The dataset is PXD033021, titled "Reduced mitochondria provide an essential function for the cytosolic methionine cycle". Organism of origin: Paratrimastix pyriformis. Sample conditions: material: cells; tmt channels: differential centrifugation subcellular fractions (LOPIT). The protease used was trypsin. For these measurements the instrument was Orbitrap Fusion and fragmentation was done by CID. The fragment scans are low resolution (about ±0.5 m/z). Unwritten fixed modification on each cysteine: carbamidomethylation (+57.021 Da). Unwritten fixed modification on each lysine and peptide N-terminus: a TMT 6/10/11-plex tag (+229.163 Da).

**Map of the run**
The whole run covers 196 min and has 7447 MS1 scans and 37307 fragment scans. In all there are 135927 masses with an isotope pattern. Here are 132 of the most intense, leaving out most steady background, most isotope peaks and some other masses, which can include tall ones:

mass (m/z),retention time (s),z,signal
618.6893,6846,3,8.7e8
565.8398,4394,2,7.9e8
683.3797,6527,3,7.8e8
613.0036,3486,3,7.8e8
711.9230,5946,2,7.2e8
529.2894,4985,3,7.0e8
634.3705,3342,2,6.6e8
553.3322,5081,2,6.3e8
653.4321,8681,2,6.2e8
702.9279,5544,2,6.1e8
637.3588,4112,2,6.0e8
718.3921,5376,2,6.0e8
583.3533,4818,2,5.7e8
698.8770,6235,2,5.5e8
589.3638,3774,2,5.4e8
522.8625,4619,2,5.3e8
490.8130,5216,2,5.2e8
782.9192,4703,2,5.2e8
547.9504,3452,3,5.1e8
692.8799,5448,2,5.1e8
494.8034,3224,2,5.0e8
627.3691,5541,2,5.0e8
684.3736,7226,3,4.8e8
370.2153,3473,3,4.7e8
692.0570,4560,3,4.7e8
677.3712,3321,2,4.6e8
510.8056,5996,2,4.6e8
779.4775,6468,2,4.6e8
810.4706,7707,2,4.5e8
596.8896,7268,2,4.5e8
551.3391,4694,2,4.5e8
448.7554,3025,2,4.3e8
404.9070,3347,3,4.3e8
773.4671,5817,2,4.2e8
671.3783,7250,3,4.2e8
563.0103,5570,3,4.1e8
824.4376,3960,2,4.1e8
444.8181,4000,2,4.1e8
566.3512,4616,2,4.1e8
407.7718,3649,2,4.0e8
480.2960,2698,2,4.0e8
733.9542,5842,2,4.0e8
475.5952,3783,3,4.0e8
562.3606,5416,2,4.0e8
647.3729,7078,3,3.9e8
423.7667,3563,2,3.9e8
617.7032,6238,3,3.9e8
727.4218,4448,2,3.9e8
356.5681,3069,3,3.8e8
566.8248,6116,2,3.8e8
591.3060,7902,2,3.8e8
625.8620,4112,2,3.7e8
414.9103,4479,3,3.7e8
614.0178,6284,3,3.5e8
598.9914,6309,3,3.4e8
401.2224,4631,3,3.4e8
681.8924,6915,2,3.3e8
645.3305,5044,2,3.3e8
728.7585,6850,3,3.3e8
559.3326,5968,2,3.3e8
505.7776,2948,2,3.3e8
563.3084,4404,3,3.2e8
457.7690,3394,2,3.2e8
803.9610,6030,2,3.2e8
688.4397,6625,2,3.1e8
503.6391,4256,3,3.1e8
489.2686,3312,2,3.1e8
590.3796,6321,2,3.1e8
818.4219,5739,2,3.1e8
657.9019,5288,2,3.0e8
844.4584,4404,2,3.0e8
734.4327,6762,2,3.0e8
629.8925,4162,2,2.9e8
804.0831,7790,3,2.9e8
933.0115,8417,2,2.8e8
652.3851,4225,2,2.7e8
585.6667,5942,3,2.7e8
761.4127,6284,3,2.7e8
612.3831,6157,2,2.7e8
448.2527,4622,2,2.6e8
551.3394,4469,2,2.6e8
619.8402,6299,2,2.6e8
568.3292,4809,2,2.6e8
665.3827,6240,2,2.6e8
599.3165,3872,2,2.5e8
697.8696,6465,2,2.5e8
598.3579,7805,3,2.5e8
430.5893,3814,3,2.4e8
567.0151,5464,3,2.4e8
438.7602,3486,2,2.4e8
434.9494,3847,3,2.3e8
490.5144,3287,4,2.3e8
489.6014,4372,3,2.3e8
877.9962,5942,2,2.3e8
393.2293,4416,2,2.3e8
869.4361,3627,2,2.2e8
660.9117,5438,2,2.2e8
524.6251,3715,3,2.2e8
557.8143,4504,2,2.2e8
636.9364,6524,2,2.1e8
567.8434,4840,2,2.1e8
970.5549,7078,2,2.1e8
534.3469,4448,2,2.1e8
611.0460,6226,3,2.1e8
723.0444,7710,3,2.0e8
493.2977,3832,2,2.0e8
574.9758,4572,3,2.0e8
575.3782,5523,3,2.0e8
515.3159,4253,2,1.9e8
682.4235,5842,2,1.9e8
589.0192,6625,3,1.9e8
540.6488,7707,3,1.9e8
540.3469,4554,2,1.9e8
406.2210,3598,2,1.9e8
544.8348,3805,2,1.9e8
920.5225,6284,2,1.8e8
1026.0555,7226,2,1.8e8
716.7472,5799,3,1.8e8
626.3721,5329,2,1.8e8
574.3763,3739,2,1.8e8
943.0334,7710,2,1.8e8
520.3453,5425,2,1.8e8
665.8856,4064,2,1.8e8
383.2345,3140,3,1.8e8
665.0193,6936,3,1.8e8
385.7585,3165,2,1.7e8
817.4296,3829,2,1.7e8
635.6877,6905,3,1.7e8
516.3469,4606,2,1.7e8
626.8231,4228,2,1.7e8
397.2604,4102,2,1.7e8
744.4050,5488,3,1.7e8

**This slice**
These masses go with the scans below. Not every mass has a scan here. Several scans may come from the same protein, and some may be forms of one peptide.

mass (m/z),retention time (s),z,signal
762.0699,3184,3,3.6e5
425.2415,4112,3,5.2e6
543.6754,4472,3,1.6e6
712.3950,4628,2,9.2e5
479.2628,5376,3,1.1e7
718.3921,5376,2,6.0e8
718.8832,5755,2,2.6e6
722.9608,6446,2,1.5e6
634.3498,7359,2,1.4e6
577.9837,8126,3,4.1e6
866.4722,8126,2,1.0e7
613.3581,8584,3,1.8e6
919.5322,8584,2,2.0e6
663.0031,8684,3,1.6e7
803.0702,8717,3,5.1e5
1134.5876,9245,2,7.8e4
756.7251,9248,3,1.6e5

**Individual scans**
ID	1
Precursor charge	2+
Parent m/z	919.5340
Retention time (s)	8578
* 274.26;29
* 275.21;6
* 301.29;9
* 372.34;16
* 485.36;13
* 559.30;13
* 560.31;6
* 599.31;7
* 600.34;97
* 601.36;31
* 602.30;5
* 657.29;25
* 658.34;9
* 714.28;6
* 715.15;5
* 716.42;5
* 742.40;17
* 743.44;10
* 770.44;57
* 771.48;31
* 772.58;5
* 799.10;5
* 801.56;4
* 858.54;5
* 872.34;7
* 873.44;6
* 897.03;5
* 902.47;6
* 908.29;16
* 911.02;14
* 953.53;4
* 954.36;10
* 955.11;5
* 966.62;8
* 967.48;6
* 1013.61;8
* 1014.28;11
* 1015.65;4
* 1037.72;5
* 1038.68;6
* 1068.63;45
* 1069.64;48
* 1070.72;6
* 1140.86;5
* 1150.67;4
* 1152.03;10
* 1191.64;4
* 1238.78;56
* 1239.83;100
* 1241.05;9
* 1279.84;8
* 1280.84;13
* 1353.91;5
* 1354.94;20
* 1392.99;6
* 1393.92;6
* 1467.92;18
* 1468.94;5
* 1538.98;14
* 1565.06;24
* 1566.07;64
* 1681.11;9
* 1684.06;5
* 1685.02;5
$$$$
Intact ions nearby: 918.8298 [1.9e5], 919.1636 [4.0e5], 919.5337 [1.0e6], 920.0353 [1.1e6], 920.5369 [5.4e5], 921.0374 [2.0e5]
Candidate: AALDGLPVALEIGDVR
Certainty: almost certain
Source protein: UDP-glucose 4-epimerase (PAPYR_701, A0ABQ8UY48)
Annotated peaks:
- y2, 274.26
- b1, 301.29
- b2, 372.34
- b3, 485.36
- y5, 559.30
- y5 13C, 560.31
- b4, 600.34
- b4 13C, 601.36
- b5, 657.29
- b5 13C, 658.34
- a6, 742.40
- b6, 770.44
- b6 13C, 771.48
- y7, 801.56
- y9-H2O, 953.53
- b8, 966.62
- b8 13C, 967.48
- b9, 1037.72
- y10, 1068.63
- b10, 1150.67
- y12, 1238.78
- b11, 1279.84
- y13, 1353.91
- b12, 1392.99
- b12 13C, 1393.92
- b14, 1565.06

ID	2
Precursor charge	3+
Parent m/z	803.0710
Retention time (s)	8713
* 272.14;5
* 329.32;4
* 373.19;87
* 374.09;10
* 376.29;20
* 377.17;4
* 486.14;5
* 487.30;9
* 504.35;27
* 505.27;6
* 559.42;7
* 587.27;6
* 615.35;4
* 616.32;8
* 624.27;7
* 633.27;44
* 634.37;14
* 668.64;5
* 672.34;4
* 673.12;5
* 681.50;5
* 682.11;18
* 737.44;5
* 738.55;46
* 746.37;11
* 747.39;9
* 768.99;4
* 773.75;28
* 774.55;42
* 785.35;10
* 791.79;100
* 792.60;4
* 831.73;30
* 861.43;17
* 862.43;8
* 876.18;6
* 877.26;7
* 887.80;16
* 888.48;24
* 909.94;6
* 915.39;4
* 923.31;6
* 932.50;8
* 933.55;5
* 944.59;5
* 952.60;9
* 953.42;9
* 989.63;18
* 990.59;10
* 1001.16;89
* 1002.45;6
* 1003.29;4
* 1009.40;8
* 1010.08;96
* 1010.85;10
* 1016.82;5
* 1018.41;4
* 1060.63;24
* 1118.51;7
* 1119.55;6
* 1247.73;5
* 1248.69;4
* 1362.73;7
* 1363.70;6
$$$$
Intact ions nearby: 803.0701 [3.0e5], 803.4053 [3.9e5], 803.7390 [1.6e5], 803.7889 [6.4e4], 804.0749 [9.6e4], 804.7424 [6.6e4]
Candidate: EQMEEIEEDLADIEQK
Certainty: almost certain
Source protein: Sir2 family protein (PAPYR_1829, A0ABQ8UUF3)
Annotated peaks:
- y1, 376.29
- y1 13C, 377.17
- b2, 487.30
- y2, 504.35
- y2 13C, 505.27
- y3-NH3, 616.32
- b8²⁺, 624.27
- y3, 633.27
- y3 13C, 634.37
- b9²⁺, 682.11
- b10²⁺, 738.55
- y4, 746.37
- b11²⁺, 773.75
- b12²⁺, 831.73
- y5, 861.43
- y5 13C, 862.43
- b13²⁺, 887.80
- y6, 932.50
- y6 13C, 933.55
- b14²⁺, 952.60
- b6, 989.63
- b6 13C, 990.59
- b7, 1118.51
- b8, 1247.73
- b8 13C, 1248.69
- b9, 1362.73
- b9 13C, 1363.70

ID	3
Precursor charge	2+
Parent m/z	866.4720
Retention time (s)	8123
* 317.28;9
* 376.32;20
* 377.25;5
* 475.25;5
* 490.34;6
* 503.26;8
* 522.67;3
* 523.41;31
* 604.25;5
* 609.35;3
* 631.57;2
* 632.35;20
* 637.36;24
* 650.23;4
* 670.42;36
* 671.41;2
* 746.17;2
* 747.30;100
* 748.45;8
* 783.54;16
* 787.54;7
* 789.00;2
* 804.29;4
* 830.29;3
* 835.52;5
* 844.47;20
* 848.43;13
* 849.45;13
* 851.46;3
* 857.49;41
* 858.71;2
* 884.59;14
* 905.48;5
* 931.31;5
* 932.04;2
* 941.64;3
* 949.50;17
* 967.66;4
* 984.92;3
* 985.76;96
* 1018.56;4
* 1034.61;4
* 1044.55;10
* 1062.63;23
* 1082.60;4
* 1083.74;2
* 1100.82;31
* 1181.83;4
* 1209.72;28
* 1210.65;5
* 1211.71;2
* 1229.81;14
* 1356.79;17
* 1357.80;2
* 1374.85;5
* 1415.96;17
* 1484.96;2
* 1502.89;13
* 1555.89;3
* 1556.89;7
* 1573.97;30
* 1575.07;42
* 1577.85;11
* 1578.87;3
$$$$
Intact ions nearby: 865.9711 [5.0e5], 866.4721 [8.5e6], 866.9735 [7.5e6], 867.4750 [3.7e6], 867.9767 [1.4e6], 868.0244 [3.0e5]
Candidate: SWEDTTLFFK
Certainty: almost certain
Source protein: DOMON domain-containing protein (PAPYR_83, A0ABQ8UWN4)
Annotated peaks:
- b1, 317.28
- y1, 376.32
- y1 13C, 377.25
- a2, 475.25
- b2, 503.26
- y2, 523.41
- a3, 604.25
- b3, 632.35
- y3, 670.42
- y3 13C, 671.41
- b4, 747.30
- b4 13C, 748.45
- y4, 783.54
- b5, 848.43
- prec-H2O²⁺, 857.49
- y5, 884.59
- b6, 949.50
- y6-H2O, 967.66
- y6, 985.76
- a7, 1034.61
- b7-H2O, 1044.55
- b7, 1062.63
- y7-H2O, 1082.60
- y7, 1100.82
- b8, 1209.72
- b8 13C, 1210.65
- y8, 1229.81
- b9, 1356.79
- b9 13C, 1357.80
- y9, 1415.96

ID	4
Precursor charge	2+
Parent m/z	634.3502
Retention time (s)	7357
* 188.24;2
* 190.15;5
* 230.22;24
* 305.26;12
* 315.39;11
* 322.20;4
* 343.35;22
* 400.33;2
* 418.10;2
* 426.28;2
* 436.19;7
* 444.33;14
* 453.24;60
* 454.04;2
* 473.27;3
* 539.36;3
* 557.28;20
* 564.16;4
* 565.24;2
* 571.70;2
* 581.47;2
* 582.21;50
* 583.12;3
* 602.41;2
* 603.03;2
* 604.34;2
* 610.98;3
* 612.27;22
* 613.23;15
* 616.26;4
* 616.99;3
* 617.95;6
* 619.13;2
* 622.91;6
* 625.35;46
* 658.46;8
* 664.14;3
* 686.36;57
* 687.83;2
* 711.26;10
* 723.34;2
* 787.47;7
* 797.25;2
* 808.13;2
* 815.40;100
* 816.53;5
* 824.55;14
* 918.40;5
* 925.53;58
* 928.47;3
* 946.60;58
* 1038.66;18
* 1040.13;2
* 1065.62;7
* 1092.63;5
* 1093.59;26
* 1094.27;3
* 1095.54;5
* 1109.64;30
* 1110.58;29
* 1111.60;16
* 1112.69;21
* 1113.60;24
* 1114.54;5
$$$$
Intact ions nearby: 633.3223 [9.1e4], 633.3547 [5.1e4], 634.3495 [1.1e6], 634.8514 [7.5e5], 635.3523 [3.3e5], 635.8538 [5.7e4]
Candidate: LTLEEMFR
Certainty: almost certain
Source protein: UDP-glucose 4-epimerase (PAPYR_701, A0ABQ8UY48)
Annotated peaks:
- y2-NH3, 305.26
- a1, 315.39
- y2, 322.20
- b1, 343.35
- b2-H2O, 426.28
- y3-NH3, 436.19
- b2, 444.33
- y3, 453.24
- b3-H2O, 539.36
- b3, 557.28
- y4-H2O, 564.16
- y4, 582.21
- y4 13C, 583.12
- prec-H2O²⁺, 625.35
- a4, 658.46
- b4, 686.36
- y5, 711.26
- a5, 787.47
- b5, 815.40
- b5 13C, 816.53
- y6, 824.55
- y7, 925.53
- b6-H2O, 928.47
- b6, 946.60
- a7, 1065.62
- b7, 1093.59

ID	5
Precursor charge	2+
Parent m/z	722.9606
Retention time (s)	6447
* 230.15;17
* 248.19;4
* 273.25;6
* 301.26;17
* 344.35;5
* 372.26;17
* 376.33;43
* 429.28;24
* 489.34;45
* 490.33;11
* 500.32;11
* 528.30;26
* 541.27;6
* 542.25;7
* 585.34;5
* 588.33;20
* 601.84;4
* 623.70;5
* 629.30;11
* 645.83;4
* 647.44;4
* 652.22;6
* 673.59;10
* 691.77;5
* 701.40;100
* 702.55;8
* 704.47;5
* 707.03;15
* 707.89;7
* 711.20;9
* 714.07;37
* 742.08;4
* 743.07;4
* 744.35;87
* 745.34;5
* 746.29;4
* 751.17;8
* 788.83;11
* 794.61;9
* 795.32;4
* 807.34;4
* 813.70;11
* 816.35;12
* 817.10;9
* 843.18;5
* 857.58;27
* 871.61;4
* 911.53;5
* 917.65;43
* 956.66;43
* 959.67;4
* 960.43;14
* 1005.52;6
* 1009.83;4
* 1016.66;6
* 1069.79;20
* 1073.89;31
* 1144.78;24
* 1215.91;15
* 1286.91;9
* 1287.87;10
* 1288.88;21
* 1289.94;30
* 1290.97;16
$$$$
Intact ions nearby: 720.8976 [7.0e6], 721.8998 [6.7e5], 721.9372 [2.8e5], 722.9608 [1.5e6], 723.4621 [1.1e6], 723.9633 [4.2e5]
Candidate: AAGVTDLVLK
Certainty: almost certain
Source protein: tRNA-dihydrouridine(47) synthase [NAD(P)(+)] (PAPYR_9783, A0ABQ8UD54)
Annotated peaks:
- a1, 273.25
- b1, 301.26
- a2, 344.35
- b2, 372.26
- y1, 376.33
- b3, 429.28
- y2, 489.34
- y2 13C, 490.33
- a4, 500.32
- b4, 528.30
- y3, 588.33
- b5, 629.30
- y4, 701.40
- y4 13C, 702.55
- prec-H2O²⁺, 714.07
- b6, 744.35
- b6 13C, 745.34
- y5, 816.35
- b7, 857.58
- y6, 917.65
- b8, 956.66
- y7, 1016.66
- b9, 1069.79
- y8, 1073.89
- y9, 1144.78

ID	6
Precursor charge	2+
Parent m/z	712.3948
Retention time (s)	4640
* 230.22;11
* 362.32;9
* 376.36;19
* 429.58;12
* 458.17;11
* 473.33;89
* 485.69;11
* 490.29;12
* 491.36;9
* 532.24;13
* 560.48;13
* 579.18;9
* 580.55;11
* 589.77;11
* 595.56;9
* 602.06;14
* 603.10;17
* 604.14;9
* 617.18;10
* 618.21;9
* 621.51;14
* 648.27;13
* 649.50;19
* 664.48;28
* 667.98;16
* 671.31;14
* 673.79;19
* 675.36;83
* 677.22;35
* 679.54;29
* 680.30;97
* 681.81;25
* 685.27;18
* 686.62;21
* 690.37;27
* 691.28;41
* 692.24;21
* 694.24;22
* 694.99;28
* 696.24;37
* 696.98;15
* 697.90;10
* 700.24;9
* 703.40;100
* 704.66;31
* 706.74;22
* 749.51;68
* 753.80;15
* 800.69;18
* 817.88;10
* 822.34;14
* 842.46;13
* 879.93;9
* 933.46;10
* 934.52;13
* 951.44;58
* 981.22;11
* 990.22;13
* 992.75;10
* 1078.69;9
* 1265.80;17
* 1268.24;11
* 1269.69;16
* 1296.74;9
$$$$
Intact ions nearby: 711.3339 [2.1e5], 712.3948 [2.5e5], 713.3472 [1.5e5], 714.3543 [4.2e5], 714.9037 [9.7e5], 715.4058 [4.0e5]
Candidate: SGSVN(deam)FEPK
Certainty: almost certain
Source protein: DOMON domain-containing protein (PAPYR_83, A0ABQ8UWN4)
Annotated peaks:
- y1, 376.36
- y2, 473.33
- b4, 560.48
- b5, 675.36
- prec-H2O²⁺, 703.40
- y4, 749.51
- b6, 822.34
- b7-H2O, 933.46
- b7-NH3, 934.52
- b7, 951.44

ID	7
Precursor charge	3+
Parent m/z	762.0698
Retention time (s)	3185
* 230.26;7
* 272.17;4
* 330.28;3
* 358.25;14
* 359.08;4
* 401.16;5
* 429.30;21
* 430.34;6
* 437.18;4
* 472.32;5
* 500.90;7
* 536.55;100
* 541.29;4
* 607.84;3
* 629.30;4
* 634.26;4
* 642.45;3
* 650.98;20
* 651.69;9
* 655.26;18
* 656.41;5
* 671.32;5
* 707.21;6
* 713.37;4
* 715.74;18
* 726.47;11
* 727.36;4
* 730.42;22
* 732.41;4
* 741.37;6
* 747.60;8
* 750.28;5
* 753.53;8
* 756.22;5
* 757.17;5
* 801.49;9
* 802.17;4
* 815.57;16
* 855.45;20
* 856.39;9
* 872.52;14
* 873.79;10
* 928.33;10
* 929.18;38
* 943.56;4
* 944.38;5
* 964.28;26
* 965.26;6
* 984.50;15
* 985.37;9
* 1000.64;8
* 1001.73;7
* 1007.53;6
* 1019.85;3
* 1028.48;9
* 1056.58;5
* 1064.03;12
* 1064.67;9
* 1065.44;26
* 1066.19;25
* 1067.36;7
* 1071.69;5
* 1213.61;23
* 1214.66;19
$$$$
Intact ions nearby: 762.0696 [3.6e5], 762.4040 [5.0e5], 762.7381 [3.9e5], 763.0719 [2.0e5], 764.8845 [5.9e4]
Candidate: QAPEAEEGGDAGAAATKPR
Certainty: almost certain
Source protein: PHD-type domain-containing protein (PAPYR_2060, A0ABQ8UQQ7)
Annotated peaks:
- y2, 272.17
- a1, 330.28
- b1, 358.25
- b1 13C, 359.08
- b2, 429.30
- b2 13C, 430.34
- y7²⁺, 472.32
- y8²⁺, 500.90
- y9²⁺, 536.55
- y3, 629.30
- y12²⁺, 650.98
- b4, 655.26
- b4 13C, 656.41
- b12²⁺, 671.32
- y13²⁺, 715.74
- b5, 726.47
- b5 13C, 727.36
- y4, 730.42
- y5, 801.49
- y15²⁺, 815.57
- b6, 855.45
- b6 13C, 856.39
- y6, 872.52
- y17²⁺, 928.33
- y7, 943.56
- y18²⁺, 964.28
- b7, 984.50
- b7 13C, 985.37
- y8, 1000.64
- y9, 1071.69
- b10, 1213.61
- b10 13C, 1214.66

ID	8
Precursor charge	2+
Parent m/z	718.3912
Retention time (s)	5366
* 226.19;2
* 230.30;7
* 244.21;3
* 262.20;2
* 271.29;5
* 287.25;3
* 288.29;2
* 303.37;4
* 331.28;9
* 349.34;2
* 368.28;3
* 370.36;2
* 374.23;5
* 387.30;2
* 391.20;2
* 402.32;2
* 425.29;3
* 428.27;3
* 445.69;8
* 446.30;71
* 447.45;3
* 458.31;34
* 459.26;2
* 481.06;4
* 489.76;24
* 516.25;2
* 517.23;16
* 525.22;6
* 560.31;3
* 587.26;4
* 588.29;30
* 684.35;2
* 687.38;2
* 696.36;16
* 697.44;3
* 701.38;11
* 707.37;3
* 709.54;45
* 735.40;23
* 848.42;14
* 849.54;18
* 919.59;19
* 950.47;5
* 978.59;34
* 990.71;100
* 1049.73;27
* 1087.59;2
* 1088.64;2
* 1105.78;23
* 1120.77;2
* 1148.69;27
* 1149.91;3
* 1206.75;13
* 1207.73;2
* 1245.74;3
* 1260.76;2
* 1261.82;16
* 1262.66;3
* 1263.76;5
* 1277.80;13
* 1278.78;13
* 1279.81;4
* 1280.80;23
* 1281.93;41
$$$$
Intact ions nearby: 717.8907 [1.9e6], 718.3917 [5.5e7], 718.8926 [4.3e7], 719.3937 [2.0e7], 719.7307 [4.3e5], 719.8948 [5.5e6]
Candidate: TDAAFNEAVLR
Certainty: almost certain
Source protein: 60S ribosomal protein L18-2 (PAPYR_6502, A0ABQ8UIS3)
Annotated peaks:
- y2-NH3, 271.29
- a1, 303.37
- b1, 331.28
- y3-NH3, 370.36
- y3, 387.30
- b2-H2O, 428.27
- b2, 446.30
- b2 13C, 447.45
- y4, 458.31
- y4 13C, 459.26
- b3, 517.23
- a4, 560.31
- y5, 587.26
- b4, 588.29
- y6-NH3, 684.35
- y6, 701.38
- a5, 707.37
- prec-H2O²⁺, 709.54
- b5, 735.40
- y7, 848.42
- b6, 849.54
- y8, 919.59
- a7, 950.47
- b7, 978.59
- y9, 990.71
- b8, 1049.73
- y10-H2O, 1087.59
- y10, 1105.78
- b9, 1148.69
- b10, 1261.82
- b10 13C, 1262.66

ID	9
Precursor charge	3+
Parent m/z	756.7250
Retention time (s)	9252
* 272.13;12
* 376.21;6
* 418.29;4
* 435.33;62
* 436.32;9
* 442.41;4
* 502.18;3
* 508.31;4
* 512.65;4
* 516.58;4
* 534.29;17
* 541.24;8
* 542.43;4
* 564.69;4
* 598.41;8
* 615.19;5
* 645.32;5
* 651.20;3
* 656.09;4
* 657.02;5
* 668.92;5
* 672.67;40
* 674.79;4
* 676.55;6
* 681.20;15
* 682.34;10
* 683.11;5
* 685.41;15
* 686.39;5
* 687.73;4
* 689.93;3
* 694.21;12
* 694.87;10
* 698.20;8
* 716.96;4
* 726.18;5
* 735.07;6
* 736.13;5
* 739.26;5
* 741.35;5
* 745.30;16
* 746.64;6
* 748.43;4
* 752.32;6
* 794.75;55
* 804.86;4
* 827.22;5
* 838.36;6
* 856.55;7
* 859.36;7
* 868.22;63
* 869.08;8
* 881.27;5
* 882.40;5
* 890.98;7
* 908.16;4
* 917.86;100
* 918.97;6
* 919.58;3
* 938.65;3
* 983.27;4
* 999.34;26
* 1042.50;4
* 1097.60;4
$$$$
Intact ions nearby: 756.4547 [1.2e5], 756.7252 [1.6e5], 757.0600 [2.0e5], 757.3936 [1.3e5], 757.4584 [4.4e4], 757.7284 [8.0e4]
Candidate: LVVMPSWEDTEAFVYPR
Certainty: almost certain
Source protein: Protein kinase domain-containing protein (PAPYR_1743, A0ABQ8UTA0)
Annotated peaks:
- y2, 272.13
- y3, 435.33
- y3 13C, 436.32
- b2, 442.41
- y4, 534.29
- b4, 672.67
- y5, 681.20
- b10-H2O²⁺, 685.41
- b10²⁺, 694.21
- y6, 752.32
- b12²⁺, 794.75
- b6, 856.55
- b13²⁺, 868.22
- b14²⁺, 917.86
- b15²⁺, 999.34
- b7, 1042.50
- y9, 1097.60

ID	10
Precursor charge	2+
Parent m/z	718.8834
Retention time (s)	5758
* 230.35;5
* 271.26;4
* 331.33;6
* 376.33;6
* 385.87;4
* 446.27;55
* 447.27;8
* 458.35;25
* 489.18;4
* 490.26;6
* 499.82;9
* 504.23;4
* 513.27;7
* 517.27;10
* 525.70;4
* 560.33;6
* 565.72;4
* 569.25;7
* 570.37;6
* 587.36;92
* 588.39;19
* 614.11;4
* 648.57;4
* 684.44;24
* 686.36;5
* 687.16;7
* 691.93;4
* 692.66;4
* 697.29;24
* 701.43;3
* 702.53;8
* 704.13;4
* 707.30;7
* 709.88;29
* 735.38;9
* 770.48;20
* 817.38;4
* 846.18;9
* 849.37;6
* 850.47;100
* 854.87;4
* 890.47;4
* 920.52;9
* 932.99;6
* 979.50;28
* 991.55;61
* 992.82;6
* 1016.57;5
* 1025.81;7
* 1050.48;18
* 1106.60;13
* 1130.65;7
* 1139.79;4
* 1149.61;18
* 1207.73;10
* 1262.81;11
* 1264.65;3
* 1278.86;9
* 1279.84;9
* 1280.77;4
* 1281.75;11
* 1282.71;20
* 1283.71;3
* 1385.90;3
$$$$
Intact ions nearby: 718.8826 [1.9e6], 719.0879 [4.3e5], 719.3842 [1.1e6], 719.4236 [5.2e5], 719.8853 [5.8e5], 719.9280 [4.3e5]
Relative to scan 8, the neutral mass is about 0.98 Da heavier. The peaks in common include that scan's b1, b2, b3, b4, b5, y4 and y5.
Candidate: TDAAFN(deam)EAVLR
Certainty: almost certain
Source protein: 60S ribosomal protein L18-2 (PAPYR_6502, A0ABQ8UIS3)
Annotated peaks:
- y2-NH3, 271.26
- b1, 331.33
- b2, 446.27
- b2 13C, 447.27
- y4, 458.35
- b3, 517.27
- a4, 560.33
- y5, 587.36
- b4, 588.39
- y6-H2O, 684.44
- y6, 702.53
- prec-H2O²⁺, 709.88
- b5, 735.38
- y7, 849.37
- b6, 850.47
- y8, 920.52
- b7, 979.50
- y9, 991.55
- b8, 1050.48
- y10, 1106.60
- b9, 1149.61
- b10, 1262.81

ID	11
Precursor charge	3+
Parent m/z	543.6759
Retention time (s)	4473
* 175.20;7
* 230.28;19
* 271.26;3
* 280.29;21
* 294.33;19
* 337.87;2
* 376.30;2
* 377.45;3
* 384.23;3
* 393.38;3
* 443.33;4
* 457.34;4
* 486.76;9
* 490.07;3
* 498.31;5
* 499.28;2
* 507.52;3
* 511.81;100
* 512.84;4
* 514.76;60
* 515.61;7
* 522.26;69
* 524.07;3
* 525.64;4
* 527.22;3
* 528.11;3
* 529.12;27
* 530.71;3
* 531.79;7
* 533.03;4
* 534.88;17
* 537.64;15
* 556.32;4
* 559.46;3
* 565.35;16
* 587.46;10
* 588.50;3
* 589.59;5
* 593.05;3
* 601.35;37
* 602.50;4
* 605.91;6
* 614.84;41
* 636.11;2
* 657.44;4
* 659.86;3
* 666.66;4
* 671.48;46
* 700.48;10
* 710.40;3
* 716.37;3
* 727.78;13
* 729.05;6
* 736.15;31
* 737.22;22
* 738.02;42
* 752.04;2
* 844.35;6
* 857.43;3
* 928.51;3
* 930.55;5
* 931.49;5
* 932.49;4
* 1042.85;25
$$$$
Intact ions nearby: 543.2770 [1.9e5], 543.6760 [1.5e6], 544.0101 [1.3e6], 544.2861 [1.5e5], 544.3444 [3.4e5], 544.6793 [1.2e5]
Candidate: KPTGADTVLLR
Certainty: almost certain
Source protein: 60S ribosomal protein L18-2 (PAPYR_6502, A0ABQ8UIS3)
Annotated peaks:
- y1, 175.20
- y2-NH3, 271.26
- b1²⁺, 294.33
- b5²⁺, 457.34
- b6²⁺, 514.76
- y10²⁺, 522.26
- prec-H2O³⁺, 537.64
- a1, 559.46
- b7²⁺, 565.35
- b1, 587.46
- b1 13C, 588.50
- y5, 601.35
- y5 13C, 602.50
- b8²⁺, 614.84
- b9²⁺, 671.48
- y6, 716.37
- b10²⁺, 727.78
- y10, 1042.85

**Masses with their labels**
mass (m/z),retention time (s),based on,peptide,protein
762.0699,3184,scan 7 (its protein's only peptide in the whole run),QAPEAEEGGDAGAAATKPR,PHD-type domain-containing protein (A0ABQ8UQQ7) (rests on one peptide)
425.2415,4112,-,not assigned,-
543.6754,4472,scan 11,KPTGADTVLLR,60S ribosomal protein L18-2 (A0ABQ8UIS3)
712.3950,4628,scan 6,SGSVN(deam)FEPK,DOMON domain-containing protein (A0ABQ8UWN4)
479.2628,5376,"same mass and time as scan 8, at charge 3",TDAAFNEAVLR,60S ribosomal protein L18-2 (A0ABQ8UIS3)
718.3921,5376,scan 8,TDAAFNEAVLR,60S ribosomal protein L18-2 (A0ABQ8UIS3)
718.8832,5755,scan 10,TDAAFN(deam)EAVLR,60S ribosomal protein L18-2 (A0ABQ8UIS3)
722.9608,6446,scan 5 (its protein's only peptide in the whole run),AAGVTDLVLK,tRNA-dihydrouridine(47) synthase [NAD(P)(+)] (A0ABQ8UD54) (rests on one peptide)
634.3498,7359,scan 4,LTLEEMFR,UDP-glucose 4-epimerase (A0ABQ8UY48)
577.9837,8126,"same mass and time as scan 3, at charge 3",SWEDTTLFFK,DOMON domain-containing protein (A0ABQ8UWN4)
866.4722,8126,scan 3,SWEDTTLFFK,DOMON domain-containing protein (A0ABQ8UWN4)
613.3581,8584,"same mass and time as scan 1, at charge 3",AALDGLPVALEIGDVR,UDP-glucose 4-epimerase (A0ABQ8UY48)
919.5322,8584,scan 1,AALDGLPVALEIGDVR,UDP-glucose 4-epimerase (A0ABQ8UY48)
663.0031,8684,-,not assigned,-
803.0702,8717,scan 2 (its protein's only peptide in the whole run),EQMEEIEEDLADIEQK,Sir2 family protein (A0ABQ8UUF3) (rests on one peptide)
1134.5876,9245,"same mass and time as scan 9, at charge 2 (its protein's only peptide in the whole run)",LVVMPSWEDTEAFVYPR,Protein kinase domain-containing protein (A0ABQ8UTA0) (rests on one peptide)
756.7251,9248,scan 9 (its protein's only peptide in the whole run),LVVMPSWEDTEAFVYPR,Protein kinase domain-containing protein (A0ABQ8UTA0) (rests on one peptide)

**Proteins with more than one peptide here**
- Scans 1 and 4: 2 peptides of UDP-glucose 4-epimerase (PAPYR_701, A0ABQ8UY48). These scans cover residues 612-627 and 721-728 of its 932 residues.
- Scans 3 and 6: 2 peptides of DOMON domain-containing protein (PAPYR_83, A0ABQ8UWN4). These scans cover residues 157-165 and 182-191 of its 278 residues.
- Scans 8, 10 and 11: 2 peptides of 60S ribosomal protein L18-2 (PAPYR_6502, A0ABQ8UIS3). These scans cover residues 117-127 and 206-216 of its 304 residues.